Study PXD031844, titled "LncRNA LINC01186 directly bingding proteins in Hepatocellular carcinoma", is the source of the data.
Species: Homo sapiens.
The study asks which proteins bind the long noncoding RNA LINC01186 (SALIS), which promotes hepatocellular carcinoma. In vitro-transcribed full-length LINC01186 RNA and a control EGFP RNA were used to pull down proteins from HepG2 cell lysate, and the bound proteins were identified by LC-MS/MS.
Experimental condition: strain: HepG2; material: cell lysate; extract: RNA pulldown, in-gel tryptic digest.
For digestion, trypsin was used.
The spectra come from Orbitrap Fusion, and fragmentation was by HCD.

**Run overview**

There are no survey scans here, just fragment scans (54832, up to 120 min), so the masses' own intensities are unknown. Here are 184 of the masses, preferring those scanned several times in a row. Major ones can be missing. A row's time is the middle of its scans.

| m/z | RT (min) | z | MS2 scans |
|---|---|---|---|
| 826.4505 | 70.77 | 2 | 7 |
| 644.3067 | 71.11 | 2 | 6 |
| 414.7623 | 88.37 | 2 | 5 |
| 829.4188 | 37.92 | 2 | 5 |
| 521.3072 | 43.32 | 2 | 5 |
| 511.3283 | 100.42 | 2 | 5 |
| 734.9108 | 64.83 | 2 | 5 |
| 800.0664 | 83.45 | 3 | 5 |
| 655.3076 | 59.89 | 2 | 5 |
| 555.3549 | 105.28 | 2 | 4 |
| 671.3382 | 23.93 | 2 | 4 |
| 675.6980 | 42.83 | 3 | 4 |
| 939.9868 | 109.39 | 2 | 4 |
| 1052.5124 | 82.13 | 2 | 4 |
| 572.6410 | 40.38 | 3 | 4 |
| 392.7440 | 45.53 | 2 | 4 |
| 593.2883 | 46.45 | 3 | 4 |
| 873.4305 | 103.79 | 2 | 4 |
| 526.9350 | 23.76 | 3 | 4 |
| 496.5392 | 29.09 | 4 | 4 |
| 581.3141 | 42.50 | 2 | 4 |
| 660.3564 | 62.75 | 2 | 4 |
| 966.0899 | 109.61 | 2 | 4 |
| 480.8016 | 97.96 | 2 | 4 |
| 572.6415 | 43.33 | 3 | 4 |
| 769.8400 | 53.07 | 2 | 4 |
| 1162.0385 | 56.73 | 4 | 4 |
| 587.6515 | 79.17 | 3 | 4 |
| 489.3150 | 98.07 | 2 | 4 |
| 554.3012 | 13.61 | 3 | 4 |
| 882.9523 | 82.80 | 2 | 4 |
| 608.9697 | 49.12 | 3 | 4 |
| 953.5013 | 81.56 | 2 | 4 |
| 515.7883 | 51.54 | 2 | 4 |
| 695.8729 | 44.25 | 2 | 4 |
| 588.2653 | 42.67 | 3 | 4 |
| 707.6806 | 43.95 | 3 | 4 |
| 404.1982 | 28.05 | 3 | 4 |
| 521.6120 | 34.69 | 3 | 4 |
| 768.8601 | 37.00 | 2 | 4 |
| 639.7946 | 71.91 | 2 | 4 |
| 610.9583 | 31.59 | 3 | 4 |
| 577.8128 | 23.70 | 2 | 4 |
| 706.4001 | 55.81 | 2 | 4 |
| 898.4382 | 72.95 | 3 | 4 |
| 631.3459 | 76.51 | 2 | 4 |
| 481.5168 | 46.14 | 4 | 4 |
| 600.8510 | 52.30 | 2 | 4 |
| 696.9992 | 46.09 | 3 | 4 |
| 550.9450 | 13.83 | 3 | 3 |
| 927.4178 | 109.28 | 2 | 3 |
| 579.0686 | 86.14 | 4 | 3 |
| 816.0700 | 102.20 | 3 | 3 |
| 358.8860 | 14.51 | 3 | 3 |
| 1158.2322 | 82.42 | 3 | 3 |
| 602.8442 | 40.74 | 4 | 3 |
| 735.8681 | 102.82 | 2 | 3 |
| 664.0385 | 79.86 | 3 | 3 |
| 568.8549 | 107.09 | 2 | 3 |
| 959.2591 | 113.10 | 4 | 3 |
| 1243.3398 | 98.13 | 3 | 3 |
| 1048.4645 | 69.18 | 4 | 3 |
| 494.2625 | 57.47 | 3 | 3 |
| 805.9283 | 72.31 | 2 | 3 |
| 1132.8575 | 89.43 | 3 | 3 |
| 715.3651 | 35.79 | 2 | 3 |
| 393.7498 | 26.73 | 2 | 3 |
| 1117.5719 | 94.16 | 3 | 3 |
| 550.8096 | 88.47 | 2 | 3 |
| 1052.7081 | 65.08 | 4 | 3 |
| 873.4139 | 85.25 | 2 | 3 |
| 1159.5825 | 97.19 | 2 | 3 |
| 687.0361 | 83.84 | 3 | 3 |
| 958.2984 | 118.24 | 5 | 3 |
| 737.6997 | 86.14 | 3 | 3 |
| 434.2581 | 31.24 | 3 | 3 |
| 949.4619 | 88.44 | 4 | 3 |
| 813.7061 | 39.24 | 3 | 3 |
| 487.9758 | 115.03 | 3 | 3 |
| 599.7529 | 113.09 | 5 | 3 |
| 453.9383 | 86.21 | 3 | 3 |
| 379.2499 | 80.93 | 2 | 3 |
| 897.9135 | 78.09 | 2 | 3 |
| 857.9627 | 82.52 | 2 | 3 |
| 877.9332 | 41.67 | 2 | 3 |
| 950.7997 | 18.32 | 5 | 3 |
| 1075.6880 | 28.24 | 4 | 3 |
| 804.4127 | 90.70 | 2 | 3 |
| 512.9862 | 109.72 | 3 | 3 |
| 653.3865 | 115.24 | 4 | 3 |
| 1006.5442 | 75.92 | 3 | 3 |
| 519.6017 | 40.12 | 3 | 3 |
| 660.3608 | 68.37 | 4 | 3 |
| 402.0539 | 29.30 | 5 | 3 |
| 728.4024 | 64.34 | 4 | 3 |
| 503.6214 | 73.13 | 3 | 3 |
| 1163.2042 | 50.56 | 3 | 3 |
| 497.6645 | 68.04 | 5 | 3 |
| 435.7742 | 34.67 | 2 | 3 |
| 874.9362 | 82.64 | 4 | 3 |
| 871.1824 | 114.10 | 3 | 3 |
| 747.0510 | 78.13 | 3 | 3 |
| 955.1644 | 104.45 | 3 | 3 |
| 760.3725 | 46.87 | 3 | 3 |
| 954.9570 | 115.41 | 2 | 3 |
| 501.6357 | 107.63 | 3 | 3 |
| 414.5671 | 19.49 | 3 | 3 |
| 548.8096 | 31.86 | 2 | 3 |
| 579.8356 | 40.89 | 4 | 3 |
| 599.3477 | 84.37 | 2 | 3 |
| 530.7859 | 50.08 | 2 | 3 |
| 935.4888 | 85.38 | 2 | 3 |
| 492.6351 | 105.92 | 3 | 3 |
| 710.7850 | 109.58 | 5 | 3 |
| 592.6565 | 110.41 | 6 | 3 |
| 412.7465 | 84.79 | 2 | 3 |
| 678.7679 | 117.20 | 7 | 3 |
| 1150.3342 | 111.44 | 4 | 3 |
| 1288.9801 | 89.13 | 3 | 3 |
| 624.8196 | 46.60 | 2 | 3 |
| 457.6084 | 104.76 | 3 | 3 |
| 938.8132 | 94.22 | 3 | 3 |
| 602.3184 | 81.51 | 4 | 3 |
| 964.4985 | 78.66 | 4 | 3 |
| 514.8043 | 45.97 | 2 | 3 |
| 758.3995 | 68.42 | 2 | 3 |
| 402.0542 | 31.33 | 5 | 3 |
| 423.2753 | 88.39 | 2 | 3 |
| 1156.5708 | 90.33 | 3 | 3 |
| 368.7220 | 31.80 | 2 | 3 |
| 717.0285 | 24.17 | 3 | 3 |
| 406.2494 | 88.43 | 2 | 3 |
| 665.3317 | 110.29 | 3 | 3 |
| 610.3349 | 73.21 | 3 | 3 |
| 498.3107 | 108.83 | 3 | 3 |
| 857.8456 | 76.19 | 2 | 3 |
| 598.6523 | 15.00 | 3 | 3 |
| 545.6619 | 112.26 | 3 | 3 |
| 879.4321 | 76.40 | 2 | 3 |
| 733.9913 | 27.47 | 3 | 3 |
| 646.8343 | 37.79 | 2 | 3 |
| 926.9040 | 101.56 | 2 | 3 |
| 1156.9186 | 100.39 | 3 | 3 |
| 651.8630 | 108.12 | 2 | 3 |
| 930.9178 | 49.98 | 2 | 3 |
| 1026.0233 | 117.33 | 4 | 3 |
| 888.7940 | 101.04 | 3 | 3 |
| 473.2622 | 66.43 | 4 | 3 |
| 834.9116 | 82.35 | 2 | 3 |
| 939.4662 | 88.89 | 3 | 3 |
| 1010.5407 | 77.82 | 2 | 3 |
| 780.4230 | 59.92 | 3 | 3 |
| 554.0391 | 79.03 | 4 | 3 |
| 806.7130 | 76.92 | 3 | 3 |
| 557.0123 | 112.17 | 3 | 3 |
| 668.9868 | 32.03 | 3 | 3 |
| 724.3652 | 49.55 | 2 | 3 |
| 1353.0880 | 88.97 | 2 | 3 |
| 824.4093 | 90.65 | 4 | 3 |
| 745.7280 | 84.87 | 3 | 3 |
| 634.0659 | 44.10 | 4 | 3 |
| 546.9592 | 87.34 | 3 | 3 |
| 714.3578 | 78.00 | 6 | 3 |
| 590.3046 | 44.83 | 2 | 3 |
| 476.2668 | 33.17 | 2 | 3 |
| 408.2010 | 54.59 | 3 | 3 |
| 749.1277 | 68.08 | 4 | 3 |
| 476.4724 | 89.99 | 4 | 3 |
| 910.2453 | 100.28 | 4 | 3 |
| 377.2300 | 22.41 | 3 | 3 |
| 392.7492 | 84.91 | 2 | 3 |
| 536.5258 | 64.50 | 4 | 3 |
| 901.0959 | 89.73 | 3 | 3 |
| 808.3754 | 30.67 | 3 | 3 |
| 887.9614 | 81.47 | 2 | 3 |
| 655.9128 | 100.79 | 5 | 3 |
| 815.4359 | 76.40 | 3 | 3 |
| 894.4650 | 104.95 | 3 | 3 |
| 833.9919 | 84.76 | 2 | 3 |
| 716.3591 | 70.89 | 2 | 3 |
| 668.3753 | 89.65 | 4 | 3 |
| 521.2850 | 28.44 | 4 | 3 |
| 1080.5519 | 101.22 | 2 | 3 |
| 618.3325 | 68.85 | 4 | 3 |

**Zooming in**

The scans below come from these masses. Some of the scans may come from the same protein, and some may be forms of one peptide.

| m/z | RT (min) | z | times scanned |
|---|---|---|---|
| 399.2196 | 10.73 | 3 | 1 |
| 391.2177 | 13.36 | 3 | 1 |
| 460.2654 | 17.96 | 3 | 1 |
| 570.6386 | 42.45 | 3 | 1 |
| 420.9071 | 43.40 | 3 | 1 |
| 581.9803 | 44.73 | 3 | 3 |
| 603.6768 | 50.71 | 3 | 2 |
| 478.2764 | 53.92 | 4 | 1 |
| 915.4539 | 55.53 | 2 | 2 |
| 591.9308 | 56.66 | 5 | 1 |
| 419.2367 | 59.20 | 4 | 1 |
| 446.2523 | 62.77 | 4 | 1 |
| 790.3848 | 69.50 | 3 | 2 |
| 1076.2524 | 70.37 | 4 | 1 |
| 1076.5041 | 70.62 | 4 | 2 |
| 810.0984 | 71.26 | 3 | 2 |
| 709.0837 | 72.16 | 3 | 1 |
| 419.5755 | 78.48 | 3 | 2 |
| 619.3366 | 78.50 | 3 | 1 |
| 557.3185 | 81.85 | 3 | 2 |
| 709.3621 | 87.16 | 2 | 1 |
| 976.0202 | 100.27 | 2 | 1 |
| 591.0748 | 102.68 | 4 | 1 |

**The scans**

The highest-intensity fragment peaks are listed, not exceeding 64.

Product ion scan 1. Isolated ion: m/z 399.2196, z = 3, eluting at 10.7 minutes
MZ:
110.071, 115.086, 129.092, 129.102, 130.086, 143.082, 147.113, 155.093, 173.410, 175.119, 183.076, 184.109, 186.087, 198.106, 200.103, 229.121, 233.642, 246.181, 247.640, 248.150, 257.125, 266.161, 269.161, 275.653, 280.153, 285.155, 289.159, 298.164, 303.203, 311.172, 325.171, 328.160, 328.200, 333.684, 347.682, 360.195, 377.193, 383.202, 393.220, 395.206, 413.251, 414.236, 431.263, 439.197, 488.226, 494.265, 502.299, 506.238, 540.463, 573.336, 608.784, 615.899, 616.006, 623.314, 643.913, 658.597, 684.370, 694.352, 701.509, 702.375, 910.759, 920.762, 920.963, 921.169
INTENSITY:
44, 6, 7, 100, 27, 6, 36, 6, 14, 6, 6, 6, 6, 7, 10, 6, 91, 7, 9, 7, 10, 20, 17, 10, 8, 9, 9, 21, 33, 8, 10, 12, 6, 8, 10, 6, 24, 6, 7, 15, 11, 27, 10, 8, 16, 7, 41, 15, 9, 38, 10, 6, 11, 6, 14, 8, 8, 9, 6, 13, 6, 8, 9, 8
Best hit: HKEVEAAQGVK - 0.99
Protein: Eukaryotic translation initiation factor 5B (EIF5B, O60841)
Fragment ions:
immonium H 110.071
internal AA-CO 115.086
y1-H2O+ 129.102
y1-NH3+ 130.086
internal AA 143.082
y1+ 147.113
internal QG 186.087
b3++ 198.106
internal AQ 200.103
y2+ 246.181
b4++ 247.640
b2-H2O+ 248.150
internal AQG 257.125
b2+ 266.161
internal QGV 285.155
y3+ 303.203
internal AAQG 328.160
b6++ 347.682
b3-H2O+ 377.193
b7++ 383.202
precursor-H2O+++ 393.220
b3+ 395.206
y4-H2O+ 413.251
y4-NH3+ 414.236
y4+ 431.263
b4+ 494.265
y5+ 502.299
y6+ 573.336
b5+ 623.314
y7-H2O+ 684.370
b6+ 694.352
y7+ 702.375

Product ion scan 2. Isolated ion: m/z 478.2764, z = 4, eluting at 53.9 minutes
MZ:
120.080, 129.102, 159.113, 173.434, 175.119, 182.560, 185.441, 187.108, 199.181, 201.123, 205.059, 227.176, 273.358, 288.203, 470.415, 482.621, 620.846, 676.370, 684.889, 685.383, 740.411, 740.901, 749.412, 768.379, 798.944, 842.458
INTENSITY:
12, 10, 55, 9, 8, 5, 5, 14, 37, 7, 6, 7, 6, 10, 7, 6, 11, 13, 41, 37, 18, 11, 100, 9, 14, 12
Best hit: LLSVEGSTLREALTHRK - 0.90
Protein: Unconventional myosin-Ic (MYO1C, O00159)
Fragment ions:
y1-H2O+ 129.102
internal SV-CO 159.113
internal SV 187.108
a2+ 199.181
internal LS 201.123
b2+ 227.176
y12++ 684.889
b13++ 685.383
y13-H2O++ 740.411
y13-NH3++ 740.901
y13++ 749.412
y14++ 798.944
y15++ 842.458

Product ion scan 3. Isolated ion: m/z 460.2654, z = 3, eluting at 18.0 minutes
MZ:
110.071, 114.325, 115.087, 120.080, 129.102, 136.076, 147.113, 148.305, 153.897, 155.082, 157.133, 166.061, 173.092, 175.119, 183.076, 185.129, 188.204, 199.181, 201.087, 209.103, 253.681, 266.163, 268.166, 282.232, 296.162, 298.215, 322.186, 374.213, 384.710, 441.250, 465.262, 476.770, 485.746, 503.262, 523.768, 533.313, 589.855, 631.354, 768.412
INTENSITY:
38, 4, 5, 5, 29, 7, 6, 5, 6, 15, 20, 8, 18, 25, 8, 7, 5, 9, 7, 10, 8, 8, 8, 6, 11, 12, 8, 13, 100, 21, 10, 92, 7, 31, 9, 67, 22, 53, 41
Best hit: EAILAIHKEAQR - 0.99
Protein: Alpha-actinin-4 (ACTN4, O43707)
Fragment ions:
immonium H 110.071
internal AI-CO 157.133
a2+ 173.092
y1+ 175.119
b2-H2O+ 183.076
internal AI 185.129
b2+ 201.087
internal HK 266.163
b3-H2O+ 296.162
internal AIL 298.215
internal AIH 322.186
y3+ 374.213
y6++ 384.710
y7++ 441.250
y8++ 476.770
y4+ 503.262
y9++ 533.313
y10++ 589.855
y5+ 631.354
y6+ 768.412

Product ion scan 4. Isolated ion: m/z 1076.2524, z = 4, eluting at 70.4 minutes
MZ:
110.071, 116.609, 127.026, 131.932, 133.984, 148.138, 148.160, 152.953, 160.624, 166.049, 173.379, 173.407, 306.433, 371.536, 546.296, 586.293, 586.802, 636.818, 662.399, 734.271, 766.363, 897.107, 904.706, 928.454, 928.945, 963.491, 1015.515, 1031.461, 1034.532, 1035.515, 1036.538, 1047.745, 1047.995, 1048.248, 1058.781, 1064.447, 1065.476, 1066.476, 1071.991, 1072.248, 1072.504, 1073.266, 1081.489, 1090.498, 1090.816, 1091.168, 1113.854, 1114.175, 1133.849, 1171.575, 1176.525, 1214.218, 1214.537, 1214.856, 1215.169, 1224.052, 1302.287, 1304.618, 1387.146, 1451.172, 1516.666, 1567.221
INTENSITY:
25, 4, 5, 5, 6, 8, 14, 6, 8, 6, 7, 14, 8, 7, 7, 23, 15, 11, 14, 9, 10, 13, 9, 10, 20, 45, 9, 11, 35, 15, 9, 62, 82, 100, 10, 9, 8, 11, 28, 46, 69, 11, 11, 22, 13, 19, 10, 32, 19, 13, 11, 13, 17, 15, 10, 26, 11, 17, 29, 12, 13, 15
Best hit: DGARPDVTESESGSPEYRQQSAVPLDEETHAGEDVAVFAR - 0.60
Protein: Alkaline phosphatase, placental type (ALPP, P05187), if the peptide is right
Fragment ions:
immonium H 110.071
y5-NH3+ 546.296
y11++ 586.293
y12++ 636.818
y6+ 662.399
y17++ 928.454
y9+ 963.491
b19++ 1031.461
y10+ 1034.532
y20-H2O++ 1047.995
precursor-NH3++++ 1071.991
precursor-NH3++++ iso1 1072.248
precursor-NH3++++ iso2 1072.504
b31+++ 1113.854
y11+ 1171.575
b34+++ 1214.218
b23++ 1224.052
b27++ 1451.172

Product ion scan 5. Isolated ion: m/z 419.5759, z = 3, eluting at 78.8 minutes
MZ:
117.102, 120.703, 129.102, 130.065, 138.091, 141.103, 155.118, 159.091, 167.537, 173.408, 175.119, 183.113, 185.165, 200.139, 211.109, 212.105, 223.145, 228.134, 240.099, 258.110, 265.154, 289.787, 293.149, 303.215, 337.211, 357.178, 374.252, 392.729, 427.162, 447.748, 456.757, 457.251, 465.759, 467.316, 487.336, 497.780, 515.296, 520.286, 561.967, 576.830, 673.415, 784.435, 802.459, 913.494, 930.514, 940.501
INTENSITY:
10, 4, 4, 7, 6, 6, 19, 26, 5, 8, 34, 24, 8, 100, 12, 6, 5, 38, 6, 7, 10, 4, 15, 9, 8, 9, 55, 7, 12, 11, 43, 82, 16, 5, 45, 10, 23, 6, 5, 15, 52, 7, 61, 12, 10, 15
Best hit: NLVQEWLAKR - 0.99
Protein: Alkaline phosphatase, placental type (ALPP, P05187)
Fragment ions:
immonium W 159.091
y1+ 175.119
a2+ 200.139
b2-NH3+ 211.109
b2+ 228.134
internal QE-H2O 240.099
internal QE 258.110
y2+ 303.215
y5++ 337.211
internal VQE 357.178
y3+ 374.252
y6-H2O++ 392.729
y7-H2O++ 456.757
y7-NH3++ 457.251
y7++ 465.759
y4+ 487.336
y8++ 515.296
y5+ 673.415
y6+ 802.459
y7-NH3+ 913.494
y7+ 930.514

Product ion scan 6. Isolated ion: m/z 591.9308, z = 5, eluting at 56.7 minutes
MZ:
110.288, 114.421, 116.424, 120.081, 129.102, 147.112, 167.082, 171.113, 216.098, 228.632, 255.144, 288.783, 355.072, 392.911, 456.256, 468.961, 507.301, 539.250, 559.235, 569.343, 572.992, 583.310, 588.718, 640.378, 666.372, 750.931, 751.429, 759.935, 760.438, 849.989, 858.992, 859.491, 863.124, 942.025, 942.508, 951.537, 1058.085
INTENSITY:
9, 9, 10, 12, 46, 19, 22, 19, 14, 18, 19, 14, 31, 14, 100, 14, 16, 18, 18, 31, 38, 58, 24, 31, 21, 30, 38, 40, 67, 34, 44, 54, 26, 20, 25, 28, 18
Best hit: ALRPPHGPPRPGALTPTPSLSSQALPSPR - 0.60
Protein: Endothelial cell-selective adhesion molecule (ESAM, Q96AP7), if the peptide is right
Fragment ions:
internal SQ 216.098
y4++ 228.632
y2-NH3+ 255.144
y4+ 456.256
y5+ 569.343
b17+++ 572.992
internal PTPSLS 583.310
y6+ 640.378
b15-H2O++ 750.931
b15-NH3++ 751.429
b15++ 759.935
b15++ iso1 760.438
b17-H2O++ 849.989
b17++ 858.992
b17++ iso1 859.491
b19-H2O++ 942.025
y9+ 942.508

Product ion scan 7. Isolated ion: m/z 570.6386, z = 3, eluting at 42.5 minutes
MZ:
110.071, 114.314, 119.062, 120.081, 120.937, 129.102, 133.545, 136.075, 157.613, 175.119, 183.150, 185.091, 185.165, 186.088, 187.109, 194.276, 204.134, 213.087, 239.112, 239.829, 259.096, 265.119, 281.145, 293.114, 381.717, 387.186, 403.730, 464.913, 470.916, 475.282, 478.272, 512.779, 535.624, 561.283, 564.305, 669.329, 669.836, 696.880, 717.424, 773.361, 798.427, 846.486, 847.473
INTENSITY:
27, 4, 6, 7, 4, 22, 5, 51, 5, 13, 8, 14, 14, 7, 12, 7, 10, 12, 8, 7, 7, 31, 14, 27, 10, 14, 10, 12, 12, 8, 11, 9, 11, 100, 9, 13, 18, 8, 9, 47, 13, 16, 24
Best hit: QAQKVATPLPDPMASR - 0.60
Protein: Desmoglein-2 (DSG2, Q14126), if the peptide is right
Fragment ions:
y1+ 175.119
y5++ 281.145
y7++ 387.186
b8-H2O++ 403.730
y5+ 561.283
y7+ 773.361

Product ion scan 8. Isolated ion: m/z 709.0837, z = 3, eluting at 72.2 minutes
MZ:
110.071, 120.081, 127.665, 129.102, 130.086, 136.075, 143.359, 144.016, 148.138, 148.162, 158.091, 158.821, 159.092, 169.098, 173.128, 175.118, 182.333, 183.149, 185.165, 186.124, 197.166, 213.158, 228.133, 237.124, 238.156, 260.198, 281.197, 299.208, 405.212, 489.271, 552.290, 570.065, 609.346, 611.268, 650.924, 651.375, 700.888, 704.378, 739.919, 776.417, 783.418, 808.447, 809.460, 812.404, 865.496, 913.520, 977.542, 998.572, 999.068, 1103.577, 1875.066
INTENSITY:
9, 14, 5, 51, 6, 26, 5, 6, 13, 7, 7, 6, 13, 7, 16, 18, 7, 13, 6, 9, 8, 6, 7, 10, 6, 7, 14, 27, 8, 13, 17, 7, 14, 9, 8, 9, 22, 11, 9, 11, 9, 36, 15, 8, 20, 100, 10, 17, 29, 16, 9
Best hit: KGLPLGSAVSSPVLFSPVGRR via the M+1 peak - 0.90
Protein: Nuclear pore complex protein Nup133 (NUP133, Q8WUM0)
Fragment ions:
immonium F 120.081
y1-NH3+ 158.091
b2-NH3+ 169.098
y1+ 175.118
b2+ 186.124
b3-H2O+ 281.197
b3+ 299.208
y18+++ 609.346
y12++ 651.375
y16++ 808.447
y18++ 913.520
y20++ 998.572
y20++ iso1 999.068

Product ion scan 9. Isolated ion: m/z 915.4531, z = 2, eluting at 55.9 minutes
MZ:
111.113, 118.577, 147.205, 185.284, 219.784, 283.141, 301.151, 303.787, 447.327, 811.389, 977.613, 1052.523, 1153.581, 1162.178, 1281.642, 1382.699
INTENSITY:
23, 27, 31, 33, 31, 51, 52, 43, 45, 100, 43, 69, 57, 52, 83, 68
Best hit: ATQFTGATGAIMTTETTK - 0.90
Protein: Desmoglein-2 (DSG2, Q14126)
Fragment ions:
b3-H2O+ 283.141
b3+ 301.151
y7+ 811.389
y10+ 1052.523
y11+ 1153.581
y13+ 1281.642
y14+ 1382.699

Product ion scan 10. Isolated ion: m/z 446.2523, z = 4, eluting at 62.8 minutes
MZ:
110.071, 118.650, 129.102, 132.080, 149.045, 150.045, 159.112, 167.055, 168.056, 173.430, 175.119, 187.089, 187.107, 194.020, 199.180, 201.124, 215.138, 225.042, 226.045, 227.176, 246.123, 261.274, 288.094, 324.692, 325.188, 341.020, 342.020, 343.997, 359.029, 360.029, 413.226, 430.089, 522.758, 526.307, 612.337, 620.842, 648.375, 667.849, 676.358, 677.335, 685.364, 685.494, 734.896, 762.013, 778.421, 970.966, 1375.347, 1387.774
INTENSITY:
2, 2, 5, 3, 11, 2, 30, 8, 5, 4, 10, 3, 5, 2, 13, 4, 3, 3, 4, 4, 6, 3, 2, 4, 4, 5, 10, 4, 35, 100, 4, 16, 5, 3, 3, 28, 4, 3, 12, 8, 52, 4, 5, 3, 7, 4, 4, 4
Compared with scan 2, this peptide measures about 128.10 Da lighter. Recurring here: that scan's b2+. Shifted by that mass, divided by the ion's charge: that scan's y12++ to 620.842 (y11++ here), y13++ to 685.364 (y12++ here), y14++ to 734.896 (y13++ here), y15++ to 778.421 (y14++ here).
Best hit: LLSVEGSTLREALTHR - 0.90
Protein: Unconventional myosin-Ic (MYO1C, O00159)
Fragment ions:
immonium H 110.071
y1+ 175.119
a2+ 199.180
b2+ 227.176
y3+ 413.226
y4+ 526.307
y11++ 620.842
y12-H2O++ 676.358
y12++ 685.364
y13++ 734.896
y14++ 778.421

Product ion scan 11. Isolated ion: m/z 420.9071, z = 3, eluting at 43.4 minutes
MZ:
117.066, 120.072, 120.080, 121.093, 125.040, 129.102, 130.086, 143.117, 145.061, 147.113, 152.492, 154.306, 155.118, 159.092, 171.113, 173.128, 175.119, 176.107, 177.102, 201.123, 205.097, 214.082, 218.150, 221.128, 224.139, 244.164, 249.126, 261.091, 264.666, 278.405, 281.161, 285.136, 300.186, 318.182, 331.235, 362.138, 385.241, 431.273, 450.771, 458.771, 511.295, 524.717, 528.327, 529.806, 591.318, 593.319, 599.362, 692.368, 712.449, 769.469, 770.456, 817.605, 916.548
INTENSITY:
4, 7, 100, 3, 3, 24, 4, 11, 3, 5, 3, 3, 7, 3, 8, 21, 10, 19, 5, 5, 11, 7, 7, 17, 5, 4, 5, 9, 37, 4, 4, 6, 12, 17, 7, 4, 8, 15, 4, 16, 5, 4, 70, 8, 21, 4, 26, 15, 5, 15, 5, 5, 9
Best hit: GSSIFGLAPGKAR - 0.99
Protein: Alkaline phosphatase, placental type (ALPP, P05187) (or a close relative)
Fragment ions:
a2+ 117.066
immonium F 120.080
internal GL-CO 143.117
b2+ 145.061
internal GL 171.113
internal SI-CO 173.128
y1+ 175.119
internal FG-CO 177.102
internal SI 201.123
internal FG 205.097
b3-H2O+ 214.082
y5++ 264.666
y6++ 300.186
internal IFG 318.182
y8++ 385.241
y4+ 431.273
y9++ 458.771
y5-NH3+ 511.295
y5+ 528.327
y6+ 599.362
y7+ 712.449
y8+ 769.469

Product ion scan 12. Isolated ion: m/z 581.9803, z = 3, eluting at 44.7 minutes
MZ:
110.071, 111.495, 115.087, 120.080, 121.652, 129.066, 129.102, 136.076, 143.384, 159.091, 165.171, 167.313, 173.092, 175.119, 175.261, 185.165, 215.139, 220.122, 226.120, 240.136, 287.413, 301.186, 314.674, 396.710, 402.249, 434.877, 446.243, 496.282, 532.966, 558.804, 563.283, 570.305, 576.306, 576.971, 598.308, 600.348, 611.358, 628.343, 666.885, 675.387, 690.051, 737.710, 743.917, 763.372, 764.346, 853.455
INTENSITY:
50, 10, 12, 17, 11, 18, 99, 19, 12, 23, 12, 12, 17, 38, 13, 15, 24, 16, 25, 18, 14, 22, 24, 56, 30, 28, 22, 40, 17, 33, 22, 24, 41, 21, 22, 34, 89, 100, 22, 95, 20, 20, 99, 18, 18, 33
Best hit: [+42.0106]-SQHQLRVPQPEGLGR - 0.99
Protein: Isoform 4 of Plectin (PLEC, Q15149-4)
Fragment ions:
immonium H 110.071
y1+ 175.119
internal PQ 226.120
y6++ 314.674
b6++ 396.710
y4+ 402.249
b7++ 446.243
y13+++ 496.282
b9++ 558.804
precursor-NH3+++ 576.306
y11++ 611.358
y6+ 628.343
y12++ 675.387
y13++ 743.917
y8+ 853.455

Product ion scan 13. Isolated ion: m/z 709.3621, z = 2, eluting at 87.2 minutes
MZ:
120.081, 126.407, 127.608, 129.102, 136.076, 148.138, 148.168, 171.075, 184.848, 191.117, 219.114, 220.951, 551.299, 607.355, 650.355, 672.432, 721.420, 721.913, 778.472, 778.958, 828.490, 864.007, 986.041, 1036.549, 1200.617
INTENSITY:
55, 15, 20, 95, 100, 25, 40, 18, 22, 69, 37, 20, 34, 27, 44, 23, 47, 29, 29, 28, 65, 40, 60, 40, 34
Best hit: AFYGDTLVTGFAR - 0.75
Protein: Methylcrotonoyl-CoA carboxylase beta chain, mitochondrial (MCCC2, Q9HCC0), if the peptide is right
Fragment ions:
immonium F 120.081
immonium Y 136.076
a2+ 191.117
b2+ 219.114
y5+ 551.299
y6+ 650.355
y10+ 1036.549

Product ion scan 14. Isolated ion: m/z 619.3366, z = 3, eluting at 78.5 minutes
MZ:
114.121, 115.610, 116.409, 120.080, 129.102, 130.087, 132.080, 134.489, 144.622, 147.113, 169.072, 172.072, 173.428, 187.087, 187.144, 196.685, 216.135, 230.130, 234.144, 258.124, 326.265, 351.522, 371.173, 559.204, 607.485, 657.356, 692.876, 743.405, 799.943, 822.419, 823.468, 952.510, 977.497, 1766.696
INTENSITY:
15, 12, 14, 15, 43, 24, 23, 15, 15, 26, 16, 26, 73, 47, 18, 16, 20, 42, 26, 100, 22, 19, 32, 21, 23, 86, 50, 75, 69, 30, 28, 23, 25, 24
Best hit: AWITAPVALREGEDLSK - 0.90
Protein: Desmoglein-2 (DSG2, Q14126)
Fragment ions:
y1-H2O+ 129.102
y1-NH3+ 130.087
y1+ 147.113
y2-H2O+ 216.135
a2+ 230.130
y2+ 234.144
b2+ 258.124
y12++ 657.356
y13++ 692.876
y14++ 743.405
y15++ 799.943

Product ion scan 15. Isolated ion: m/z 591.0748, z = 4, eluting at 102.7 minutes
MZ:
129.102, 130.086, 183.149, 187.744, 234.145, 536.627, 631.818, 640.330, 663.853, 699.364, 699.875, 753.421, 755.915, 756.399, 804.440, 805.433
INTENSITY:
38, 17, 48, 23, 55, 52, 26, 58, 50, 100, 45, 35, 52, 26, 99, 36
Best hit: DKLGPEIPLAMDRFPYVALSK via the M+1 peak - 0.90
Protein: Alkaline phosphatase, placental type (ALPP, P05187)
Fragment ions:
y1-H2O+ 129.102
y1-NH3+ 130.086
y2+ 234.145
y14+++ 536.627
b12-H2O++ 631.818
b6+ 640.330
y11++ 663.853
y12++ 699.364
b7+ 753.421
y13++ 755.915
y14++ 804.440

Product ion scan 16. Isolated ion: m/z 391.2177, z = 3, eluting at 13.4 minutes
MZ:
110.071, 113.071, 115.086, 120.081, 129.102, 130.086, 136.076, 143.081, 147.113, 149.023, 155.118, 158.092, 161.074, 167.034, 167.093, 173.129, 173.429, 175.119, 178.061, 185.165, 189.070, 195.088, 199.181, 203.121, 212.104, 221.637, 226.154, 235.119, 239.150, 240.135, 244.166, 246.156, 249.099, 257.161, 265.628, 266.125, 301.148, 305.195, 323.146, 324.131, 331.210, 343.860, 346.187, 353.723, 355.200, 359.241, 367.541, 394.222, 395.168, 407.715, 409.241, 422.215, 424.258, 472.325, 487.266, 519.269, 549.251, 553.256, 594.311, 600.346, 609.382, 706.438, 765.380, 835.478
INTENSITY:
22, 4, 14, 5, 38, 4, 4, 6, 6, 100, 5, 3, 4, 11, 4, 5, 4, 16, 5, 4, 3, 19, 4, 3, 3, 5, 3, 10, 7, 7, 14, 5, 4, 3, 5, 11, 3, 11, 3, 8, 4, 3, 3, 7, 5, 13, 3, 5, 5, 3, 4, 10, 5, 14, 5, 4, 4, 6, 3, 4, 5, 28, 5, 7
Best hit: AAGHEPHLLAR - 0.99
Protein: 4-hydroxyphenylpyruvate dioxygenase-like protein (HPDL, Q96IR7)
Fragment ions:
immonium H 110.071
a2+ 115.086
b2+ 143.081
y1-NH3+ 158.092
y1+ 175.119
y2+ 246.156
internal AGH 266.125
y5++ 305.195
internal GHE 324.131
y9+++ 343.860
y6++ 353.723
y3+ 359.241
internal AGHE 395.168
y7-H2O++ 409.241
y4+ 472.325
y5+ 609.382
y6+ 706.438
y7+ 835.478

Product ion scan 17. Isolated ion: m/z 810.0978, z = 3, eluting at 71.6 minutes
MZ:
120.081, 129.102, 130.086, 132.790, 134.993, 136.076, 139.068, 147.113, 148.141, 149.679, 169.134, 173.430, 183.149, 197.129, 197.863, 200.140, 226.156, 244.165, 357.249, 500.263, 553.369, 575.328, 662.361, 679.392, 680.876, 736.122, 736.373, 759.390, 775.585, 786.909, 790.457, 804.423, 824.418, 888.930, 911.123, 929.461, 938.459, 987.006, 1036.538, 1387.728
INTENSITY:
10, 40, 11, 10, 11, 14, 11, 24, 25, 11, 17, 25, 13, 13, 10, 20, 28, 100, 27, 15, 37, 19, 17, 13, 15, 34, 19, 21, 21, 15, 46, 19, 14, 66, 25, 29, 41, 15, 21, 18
Best hit: TRFVASKPLEEEEMEVPVLPK - 0.99
Protein: Nuclear pore complex protein Nup153 (NUP153, P49790)
Fragment ions:
immonium F 120.081
y1-H2O+ 129.102
y1-NH3+ 130.086
y1+ 147.113
internal VP-CO 169.134
internal VP 197.129
y2-H2O+ 226.156
y2+ 244.165
y3+ 357.249
y5+ 553.369
b5+ 575.328
b6+ 662.361
b7+ 790.457
precursor-NH3+++ 804.423
b14++ 824.418
b15++ 888.930
b16-H2O++ 929.461
b16++ 938.459
b17++ 987.006
b18++ 1036.538
b12+ 1387.728

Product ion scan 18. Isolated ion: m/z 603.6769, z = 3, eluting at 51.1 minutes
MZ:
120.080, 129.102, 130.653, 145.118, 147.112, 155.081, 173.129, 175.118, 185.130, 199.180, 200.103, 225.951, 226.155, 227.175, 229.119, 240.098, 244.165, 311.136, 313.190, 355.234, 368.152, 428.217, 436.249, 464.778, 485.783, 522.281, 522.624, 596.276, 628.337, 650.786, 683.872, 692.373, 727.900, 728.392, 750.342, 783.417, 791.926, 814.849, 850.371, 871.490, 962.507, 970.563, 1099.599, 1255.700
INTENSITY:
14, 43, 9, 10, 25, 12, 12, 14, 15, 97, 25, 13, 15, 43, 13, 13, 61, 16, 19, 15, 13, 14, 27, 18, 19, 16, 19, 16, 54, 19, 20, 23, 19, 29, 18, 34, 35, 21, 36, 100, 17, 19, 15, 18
Best hit: LLQAQGVEVPSKDSLPK - 0.99
Protein: Eukaryotic translation initiation factor 5B (EIF5B, O60841)
Fragment ions:
y1-H2O+ 129.102
y1+ 147.112
a2+ 199.180
internal QA 200.103
y2-H2O+ 226.155
b2+ 227.175
internal VE 229.119
y2+ 244.165
b3+ 355.234
internal PSKD 428.217
y8++ 436.249
y9++ 485.783
y13-NH3++ 683.872
y13++ 692.373
y14++ 727.900
y15++ 791.926
y8+ 871.490
y9+ 970.563
y10+ 1099.599
y12+ 1255.700

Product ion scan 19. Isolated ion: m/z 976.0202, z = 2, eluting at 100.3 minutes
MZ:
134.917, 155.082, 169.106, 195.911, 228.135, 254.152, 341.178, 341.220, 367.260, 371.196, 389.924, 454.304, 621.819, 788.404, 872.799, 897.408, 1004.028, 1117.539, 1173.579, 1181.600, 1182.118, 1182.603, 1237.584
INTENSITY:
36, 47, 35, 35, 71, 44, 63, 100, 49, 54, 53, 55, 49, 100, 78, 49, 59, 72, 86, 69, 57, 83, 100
Best hit: NLIIFLGDGM[+15.9949]GVSTVTAAR - 0.60
Protein: Alkaline phosphatase, placental type (ALPP, P05187) (or a close relative), if the peptide is right
Fragment ions:
b2+ 228.135
b3+ 341.220
b4+ 454.304
y13-CH4SO+ 1173.579
y13+ 1237.584

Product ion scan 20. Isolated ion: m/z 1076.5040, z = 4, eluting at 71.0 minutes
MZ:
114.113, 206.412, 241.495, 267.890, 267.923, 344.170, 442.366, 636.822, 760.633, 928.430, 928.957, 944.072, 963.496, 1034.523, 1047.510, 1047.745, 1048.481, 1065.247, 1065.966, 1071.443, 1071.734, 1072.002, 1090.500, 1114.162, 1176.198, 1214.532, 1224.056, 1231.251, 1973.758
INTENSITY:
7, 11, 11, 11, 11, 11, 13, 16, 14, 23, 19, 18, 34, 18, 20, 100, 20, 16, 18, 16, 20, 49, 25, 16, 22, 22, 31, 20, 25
Best hit: DGARPDVTESESGSPEYRQQSAVPLDEETHAGEDVAVFAR via the M+1 peak - 0.60
Protein: Alkaline phosphatase, placental type (ALPP, P05187), if the peptide is right
Fragment ions:
y12++ 636.822
y17++ 928.430
y9+ 963.496
y10+ 1034.523
y20-NH3++ 1048.481
precursor-H2O++++ 1071.734
precursor-NH3++++ 1072.002
b23++ 1224.056

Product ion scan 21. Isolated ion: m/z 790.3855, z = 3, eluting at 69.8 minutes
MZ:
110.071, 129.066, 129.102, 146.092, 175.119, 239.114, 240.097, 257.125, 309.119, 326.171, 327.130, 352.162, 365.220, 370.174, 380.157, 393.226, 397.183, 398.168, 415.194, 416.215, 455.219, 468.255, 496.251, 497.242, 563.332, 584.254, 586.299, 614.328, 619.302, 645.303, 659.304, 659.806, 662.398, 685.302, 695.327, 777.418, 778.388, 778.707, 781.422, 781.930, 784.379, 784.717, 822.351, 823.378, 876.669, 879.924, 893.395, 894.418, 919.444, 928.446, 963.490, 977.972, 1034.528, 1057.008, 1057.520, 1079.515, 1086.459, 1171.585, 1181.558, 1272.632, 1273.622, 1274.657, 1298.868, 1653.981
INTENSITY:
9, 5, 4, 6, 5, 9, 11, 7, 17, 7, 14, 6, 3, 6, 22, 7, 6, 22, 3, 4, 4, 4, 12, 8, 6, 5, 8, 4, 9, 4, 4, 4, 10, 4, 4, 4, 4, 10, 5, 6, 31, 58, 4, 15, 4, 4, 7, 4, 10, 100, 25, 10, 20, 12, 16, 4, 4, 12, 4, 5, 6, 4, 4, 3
Best hit: QQSAVPLDEETHAGEDVAVFAR - 0.99
Protein: Alkaline phosphatase, placental type (ALPP, P05187)
Fragment ions:
immonium H 110.071
internal AG 129.066
y1+ 175.119
b2-H2O+ 239.114
b2-NH3+ 240.097
b2+ 257.125
internal PLD 326.171
b3-NH3+ 327.130
y3+ 393.226
b4-H2O+ 397.183
b4-NH3+ 398.168
b4+ 415.194
b5-H2O+ 496.251
b5-NH3+ 497.242
y5+ 563.332
internal PLDEE 584.254
y11++ 586.299
b12-H2O++ 659.304
b12-NH3++ 659.806
y6+ 662.398
internal PLDEET 685.302
y7+ 777.418
precursor-H2O+++ 784.379
precursor-NH3+++ 784.717
y15++ 823.378
y16++ 879.924
y17-H2O++ 919.444
y17++ 928.446
y9+ 963.490
y18++ 977.972
y10+ 1034.528
y20++ 1057.008
y11+ 1171.585
y12+ 1272.632

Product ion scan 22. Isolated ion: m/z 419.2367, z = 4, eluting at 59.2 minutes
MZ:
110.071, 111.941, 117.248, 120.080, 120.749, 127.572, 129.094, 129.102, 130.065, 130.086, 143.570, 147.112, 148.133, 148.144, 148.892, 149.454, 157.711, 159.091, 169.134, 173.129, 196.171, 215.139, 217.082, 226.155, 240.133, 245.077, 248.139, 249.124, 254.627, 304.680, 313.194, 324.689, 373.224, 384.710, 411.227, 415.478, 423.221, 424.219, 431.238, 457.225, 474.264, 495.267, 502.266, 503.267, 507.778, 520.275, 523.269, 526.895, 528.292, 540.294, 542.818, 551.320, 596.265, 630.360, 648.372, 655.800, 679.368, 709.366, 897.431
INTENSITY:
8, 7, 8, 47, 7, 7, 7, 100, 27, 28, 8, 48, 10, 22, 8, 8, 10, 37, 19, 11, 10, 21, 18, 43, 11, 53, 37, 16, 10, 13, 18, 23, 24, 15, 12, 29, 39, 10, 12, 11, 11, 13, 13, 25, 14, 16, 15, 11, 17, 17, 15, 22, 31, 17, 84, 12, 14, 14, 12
Best hit: no confident match

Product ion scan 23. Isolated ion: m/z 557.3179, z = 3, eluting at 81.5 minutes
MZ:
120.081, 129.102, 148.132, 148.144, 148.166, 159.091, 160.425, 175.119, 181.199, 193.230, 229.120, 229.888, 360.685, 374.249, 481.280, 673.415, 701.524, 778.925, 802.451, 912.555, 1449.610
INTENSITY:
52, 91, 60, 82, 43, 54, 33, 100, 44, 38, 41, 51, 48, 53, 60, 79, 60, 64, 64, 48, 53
Compared with scan 5, this peptide measures about 413.23 Da heavier. Shared peaks include scan 5's y1+, y3+, y5+ and y6+.
Best hit: LDGKNLVQEWLAKR - 0.90
Protein: Alkaline phosphatase, placental type (ALPP, P05187)
Fragment ions:
immonium W 159.091
y1+ 175.119
b2+ 229.120
y3+ 374.249
y12+++ 481.280
y5+ 673.415
y13++ 778.925
y6+ 802.451

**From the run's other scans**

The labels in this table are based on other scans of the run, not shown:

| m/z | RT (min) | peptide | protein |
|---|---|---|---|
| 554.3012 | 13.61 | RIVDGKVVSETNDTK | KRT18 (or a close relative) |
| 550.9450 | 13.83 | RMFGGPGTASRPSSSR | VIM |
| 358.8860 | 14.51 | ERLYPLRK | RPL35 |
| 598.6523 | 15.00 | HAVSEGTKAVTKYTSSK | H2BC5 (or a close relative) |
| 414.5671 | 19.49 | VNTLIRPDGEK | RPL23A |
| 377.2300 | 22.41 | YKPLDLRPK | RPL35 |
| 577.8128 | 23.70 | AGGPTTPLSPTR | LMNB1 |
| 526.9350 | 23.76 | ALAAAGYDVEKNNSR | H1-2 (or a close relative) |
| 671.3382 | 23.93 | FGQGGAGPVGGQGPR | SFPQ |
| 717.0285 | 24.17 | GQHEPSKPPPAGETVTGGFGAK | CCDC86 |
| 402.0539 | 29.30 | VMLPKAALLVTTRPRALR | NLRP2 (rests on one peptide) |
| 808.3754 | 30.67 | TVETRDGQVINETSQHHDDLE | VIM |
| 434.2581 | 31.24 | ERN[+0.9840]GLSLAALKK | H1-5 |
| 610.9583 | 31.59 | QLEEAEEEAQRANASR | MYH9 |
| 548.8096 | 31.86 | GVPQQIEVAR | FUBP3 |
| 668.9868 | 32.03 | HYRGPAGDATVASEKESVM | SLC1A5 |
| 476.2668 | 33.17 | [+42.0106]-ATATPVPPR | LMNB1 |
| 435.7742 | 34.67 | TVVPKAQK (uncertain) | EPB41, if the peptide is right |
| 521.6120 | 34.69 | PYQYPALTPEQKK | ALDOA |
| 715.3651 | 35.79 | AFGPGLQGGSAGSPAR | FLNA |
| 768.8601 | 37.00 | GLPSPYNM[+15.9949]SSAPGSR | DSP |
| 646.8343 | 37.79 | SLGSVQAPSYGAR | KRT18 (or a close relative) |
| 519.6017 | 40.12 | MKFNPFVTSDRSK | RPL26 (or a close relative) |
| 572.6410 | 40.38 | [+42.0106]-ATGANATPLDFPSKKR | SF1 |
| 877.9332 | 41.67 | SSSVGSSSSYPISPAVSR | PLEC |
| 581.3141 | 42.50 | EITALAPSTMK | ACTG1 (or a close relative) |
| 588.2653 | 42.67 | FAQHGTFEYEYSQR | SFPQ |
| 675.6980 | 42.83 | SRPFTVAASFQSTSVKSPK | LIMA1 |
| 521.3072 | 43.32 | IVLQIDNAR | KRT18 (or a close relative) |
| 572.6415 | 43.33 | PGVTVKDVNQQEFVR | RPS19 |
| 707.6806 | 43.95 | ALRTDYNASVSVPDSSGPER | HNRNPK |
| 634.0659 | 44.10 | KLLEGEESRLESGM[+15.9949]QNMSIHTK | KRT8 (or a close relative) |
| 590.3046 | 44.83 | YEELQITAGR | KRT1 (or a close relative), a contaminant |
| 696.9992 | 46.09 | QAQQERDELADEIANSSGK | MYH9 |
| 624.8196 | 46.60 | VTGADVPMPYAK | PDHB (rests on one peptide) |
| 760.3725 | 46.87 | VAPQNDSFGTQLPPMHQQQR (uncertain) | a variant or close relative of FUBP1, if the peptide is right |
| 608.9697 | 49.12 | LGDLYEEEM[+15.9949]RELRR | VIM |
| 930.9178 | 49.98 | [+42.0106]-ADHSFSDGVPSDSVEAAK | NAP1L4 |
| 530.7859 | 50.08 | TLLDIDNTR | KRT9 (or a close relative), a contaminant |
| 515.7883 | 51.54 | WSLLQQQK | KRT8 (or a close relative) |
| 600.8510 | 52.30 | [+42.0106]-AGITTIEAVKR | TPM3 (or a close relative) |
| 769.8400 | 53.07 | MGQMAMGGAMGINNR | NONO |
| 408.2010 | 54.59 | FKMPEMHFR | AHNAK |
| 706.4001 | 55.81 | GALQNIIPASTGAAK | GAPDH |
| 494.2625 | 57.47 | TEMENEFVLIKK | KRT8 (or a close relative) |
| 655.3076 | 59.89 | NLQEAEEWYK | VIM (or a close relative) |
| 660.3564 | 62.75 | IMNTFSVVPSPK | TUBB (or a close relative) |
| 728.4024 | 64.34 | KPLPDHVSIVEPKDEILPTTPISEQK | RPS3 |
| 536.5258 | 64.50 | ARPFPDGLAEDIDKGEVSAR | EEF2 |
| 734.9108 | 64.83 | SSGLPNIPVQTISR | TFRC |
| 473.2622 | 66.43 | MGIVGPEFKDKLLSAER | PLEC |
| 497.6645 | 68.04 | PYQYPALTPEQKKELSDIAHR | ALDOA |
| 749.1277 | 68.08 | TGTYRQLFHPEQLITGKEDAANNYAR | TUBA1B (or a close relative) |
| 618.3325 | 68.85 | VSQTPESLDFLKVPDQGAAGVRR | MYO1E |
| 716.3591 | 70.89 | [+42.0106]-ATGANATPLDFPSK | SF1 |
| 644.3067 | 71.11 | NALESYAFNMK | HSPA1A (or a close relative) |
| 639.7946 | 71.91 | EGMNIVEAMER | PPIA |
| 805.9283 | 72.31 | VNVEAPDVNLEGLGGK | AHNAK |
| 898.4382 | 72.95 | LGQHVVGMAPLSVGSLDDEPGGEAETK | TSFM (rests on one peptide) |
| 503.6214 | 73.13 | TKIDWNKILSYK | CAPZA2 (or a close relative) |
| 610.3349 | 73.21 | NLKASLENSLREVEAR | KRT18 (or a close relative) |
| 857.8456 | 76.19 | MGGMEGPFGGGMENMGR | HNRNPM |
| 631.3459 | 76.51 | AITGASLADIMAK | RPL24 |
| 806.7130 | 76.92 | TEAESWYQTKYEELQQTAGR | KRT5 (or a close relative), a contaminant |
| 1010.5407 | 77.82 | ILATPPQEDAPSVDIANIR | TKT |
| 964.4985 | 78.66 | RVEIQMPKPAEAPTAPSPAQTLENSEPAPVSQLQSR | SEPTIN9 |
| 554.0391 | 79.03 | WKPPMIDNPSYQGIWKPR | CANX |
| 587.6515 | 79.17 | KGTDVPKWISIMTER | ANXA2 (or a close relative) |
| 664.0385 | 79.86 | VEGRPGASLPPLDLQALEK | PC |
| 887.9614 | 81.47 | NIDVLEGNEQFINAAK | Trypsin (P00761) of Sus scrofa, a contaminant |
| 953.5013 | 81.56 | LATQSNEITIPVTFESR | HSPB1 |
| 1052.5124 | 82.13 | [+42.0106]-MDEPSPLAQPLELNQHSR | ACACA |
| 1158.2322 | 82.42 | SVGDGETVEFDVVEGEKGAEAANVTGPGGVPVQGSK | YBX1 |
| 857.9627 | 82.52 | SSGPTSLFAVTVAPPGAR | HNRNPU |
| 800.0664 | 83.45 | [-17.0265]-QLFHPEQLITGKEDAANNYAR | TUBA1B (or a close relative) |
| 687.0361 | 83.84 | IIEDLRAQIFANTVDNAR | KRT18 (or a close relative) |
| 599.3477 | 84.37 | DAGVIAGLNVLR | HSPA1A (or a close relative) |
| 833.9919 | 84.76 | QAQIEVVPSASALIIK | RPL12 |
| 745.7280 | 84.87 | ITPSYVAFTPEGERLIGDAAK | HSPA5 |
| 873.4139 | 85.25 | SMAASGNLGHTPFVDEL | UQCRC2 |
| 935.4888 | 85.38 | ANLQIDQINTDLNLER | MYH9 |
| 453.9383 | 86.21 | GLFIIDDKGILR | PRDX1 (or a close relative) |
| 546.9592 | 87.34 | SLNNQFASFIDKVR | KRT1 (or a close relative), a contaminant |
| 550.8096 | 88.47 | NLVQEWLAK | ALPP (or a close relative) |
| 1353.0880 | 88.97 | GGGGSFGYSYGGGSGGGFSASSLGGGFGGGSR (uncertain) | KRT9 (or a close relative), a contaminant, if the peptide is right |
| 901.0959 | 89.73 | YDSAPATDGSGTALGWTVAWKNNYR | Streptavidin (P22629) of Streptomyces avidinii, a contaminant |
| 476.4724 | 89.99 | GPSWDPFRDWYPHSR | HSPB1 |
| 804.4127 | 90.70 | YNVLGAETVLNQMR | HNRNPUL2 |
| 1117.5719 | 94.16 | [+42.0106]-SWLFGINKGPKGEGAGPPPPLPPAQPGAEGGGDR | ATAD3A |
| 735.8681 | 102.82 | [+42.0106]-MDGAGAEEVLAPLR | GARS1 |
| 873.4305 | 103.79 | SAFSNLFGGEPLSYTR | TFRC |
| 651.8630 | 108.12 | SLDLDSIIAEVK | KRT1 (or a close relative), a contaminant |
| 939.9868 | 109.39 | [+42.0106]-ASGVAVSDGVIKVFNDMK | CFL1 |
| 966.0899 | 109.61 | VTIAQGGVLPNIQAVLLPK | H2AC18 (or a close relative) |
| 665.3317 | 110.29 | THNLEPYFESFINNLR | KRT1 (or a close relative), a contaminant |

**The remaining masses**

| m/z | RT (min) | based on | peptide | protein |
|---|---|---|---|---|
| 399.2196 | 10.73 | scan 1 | HKEVEAAQGVK | EIF5B |
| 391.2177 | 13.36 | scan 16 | AAGHEPHLLAR | HPDL |
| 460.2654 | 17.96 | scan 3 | EAILAIHKEAQR | ACTN4 |
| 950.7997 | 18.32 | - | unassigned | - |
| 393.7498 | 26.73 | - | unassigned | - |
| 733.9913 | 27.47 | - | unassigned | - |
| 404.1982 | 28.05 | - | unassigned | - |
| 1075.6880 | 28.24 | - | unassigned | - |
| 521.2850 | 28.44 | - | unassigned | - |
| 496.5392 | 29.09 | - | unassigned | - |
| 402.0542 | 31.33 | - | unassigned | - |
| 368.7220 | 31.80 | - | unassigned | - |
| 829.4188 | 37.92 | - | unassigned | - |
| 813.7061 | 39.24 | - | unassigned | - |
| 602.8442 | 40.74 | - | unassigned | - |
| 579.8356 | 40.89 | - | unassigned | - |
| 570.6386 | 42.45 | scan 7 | QAQKVATPLPDPMASR (uncertain) | DSG2, if the peptide is right |
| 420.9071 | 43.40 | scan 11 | GSSIFGLAPGKAR | ALPP (or a close relative) |
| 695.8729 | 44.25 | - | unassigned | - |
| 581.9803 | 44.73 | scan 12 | [+42.0106]-SQHQLRVPQPEGLGR | PLEC |
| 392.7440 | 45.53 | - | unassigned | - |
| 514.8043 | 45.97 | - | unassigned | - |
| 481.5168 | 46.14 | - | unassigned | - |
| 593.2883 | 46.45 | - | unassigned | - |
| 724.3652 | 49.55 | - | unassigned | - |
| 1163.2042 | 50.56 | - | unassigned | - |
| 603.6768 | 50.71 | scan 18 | LLQAQGVEVPSKDSLPK | EIF5B |
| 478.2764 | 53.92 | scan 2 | LLSVEGSTLREALTHRK | MYO1C |
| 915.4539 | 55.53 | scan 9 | ATQFTGATGAIMTTETTK | DSG2 |
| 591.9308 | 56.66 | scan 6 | ALRPPHGPPRPGALTPTPSLSSQALPSPR (uncertain) | ESAM, if the peptide is right |
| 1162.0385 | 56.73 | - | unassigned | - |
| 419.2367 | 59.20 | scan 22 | unassigned | - |
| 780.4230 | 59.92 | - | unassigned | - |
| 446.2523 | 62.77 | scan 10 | LLSVEGSTLREALTHR | MYO1C |
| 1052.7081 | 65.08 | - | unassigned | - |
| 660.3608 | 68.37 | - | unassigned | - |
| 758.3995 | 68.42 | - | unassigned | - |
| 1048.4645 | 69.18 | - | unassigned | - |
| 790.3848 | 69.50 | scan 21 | QQSAVPLDEETHAGEDVAVFAR | ALPP |
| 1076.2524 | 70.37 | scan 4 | DGARPDVTESESGSPEYRQQSAVPLDEETHAGEDVAVFAR (uncertain) | ALPP, if the peptide is right |
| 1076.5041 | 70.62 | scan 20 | DGARPDVTESESGSPEYRQQSAVPLDEETHAGEDVAVFAR via the M+1 peak (uncertain) | ALPP, if the peptide is right |
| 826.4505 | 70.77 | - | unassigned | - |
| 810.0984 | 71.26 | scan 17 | TRFVASKPLEEEEMEVPVLPK | NUP153 |
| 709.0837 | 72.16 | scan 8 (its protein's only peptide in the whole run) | KGLPLGSAVSSPVLFSPVGRR via the M+1 peak | NUP133 (rests on one peptide) |
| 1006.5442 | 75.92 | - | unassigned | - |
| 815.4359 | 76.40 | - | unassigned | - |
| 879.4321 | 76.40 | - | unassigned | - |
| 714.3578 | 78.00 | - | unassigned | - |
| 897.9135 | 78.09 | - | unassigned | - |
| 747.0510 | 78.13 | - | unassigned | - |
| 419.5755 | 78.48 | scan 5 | NLVQEWLAKR | ALPP |
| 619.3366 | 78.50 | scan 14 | AWITAPVALREGEDLSK | DSG2 |
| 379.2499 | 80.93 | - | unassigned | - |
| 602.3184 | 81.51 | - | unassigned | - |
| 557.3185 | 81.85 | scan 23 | LDGKNLVQEWLAKR | ALPP |
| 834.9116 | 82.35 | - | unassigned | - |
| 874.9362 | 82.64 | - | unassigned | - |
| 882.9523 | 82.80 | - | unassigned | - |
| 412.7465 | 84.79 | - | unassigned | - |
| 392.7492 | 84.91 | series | probably a PEG-type polymer or detergent, one of a series with steps of C2H4O | - |
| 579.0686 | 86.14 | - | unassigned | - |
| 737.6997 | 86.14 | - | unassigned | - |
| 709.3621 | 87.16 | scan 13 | AFYGDTLVTGFAR (uncertain) | MCCC2, if the peptide is right |
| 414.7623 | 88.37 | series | probably a PEG-type polymer or detergent, one of a series with steps of C2H4O | - |
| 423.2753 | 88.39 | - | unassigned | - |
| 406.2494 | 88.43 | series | probably a PEG-type polymer or detergent, one of a series with steps of C2H4O | - |
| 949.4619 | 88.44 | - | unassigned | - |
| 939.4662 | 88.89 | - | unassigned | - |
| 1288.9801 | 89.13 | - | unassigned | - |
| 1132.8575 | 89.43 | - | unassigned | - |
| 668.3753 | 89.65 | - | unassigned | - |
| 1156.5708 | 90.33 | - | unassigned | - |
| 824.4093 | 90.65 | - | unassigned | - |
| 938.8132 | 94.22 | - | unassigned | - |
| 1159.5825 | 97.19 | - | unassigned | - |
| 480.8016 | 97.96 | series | probably a PEG-type polymer or detergent, one of a series with steps of C2H4O | - |
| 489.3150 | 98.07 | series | probably a PEG-type polymer or detergent, one of a series with steps of C2H4O | - |
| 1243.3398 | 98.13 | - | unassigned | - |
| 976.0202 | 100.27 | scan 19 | NLIIFLGDGM[+15.9949]GVSTVTAAR (uncertain) | ALPP (or a close relative), if the peptide is right |
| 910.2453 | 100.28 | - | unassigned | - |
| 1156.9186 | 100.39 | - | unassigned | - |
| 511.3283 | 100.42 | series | probably a PEG-type polymer or detergent, one of a series with steps of C2H4O | - |
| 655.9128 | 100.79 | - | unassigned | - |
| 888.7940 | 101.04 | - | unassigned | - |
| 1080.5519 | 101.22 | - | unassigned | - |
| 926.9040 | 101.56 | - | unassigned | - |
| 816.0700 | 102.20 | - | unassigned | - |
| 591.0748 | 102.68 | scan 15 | DKLGPEIPLAMDRFPYVALSK via the M+1 peak | ALPP |
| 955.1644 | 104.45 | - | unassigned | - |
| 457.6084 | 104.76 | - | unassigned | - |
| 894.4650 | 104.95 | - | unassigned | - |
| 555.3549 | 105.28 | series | probably a PEG-type polymer or detergent, one of a series with steps of C2H4O | - |
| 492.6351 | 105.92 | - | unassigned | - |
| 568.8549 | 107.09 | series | probably a PEG-type polymer or detergent, one of a series with steps of C2H4O | - |
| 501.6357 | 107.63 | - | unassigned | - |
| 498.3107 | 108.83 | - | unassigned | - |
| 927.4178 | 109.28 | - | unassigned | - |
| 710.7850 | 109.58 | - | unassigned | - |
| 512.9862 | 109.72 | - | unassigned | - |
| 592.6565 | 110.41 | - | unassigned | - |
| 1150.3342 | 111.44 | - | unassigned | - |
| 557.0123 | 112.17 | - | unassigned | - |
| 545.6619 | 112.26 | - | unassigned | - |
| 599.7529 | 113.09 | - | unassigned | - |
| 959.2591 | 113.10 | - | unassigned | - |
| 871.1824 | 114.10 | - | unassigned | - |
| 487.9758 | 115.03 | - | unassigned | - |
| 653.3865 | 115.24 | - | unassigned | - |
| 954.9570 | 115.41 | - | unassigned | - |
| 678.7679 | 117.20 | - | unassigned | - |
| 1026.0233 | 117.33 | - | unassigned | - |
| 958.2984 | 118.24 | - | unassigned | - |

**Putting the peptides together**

- Scans 1 and 18: 2 peptides of Eukaryotic translation initiation factor 5B (EIF5B, O60841). These scans cover residues 425-441 and 922-932 of its 1220 residues.
- Scans 2 and 10: 2 peptides of Unconventional myosin-Ic (MYO1C, O00159). These scans cover residues 341-357 of its 1063 residues.
- Scans 5, 11, 15, 21 and 23: 5 peptides of Alkaline phosphatase, placental type (ALPP, P05187). These scans cover residues 83-103, 250-263, 393-405 and 443-464 of its 535 residues. 1 of the peptides could also come from a close relative. Scans 4, 19 and 20 may belong here too.
- Scans 9 and 14: 2 peptides of Desmoglein-2 (DSG2, Q14126). These scans cover residues 50-66 and 729-746 of its 1118 residues. Scan 7 may belong here too.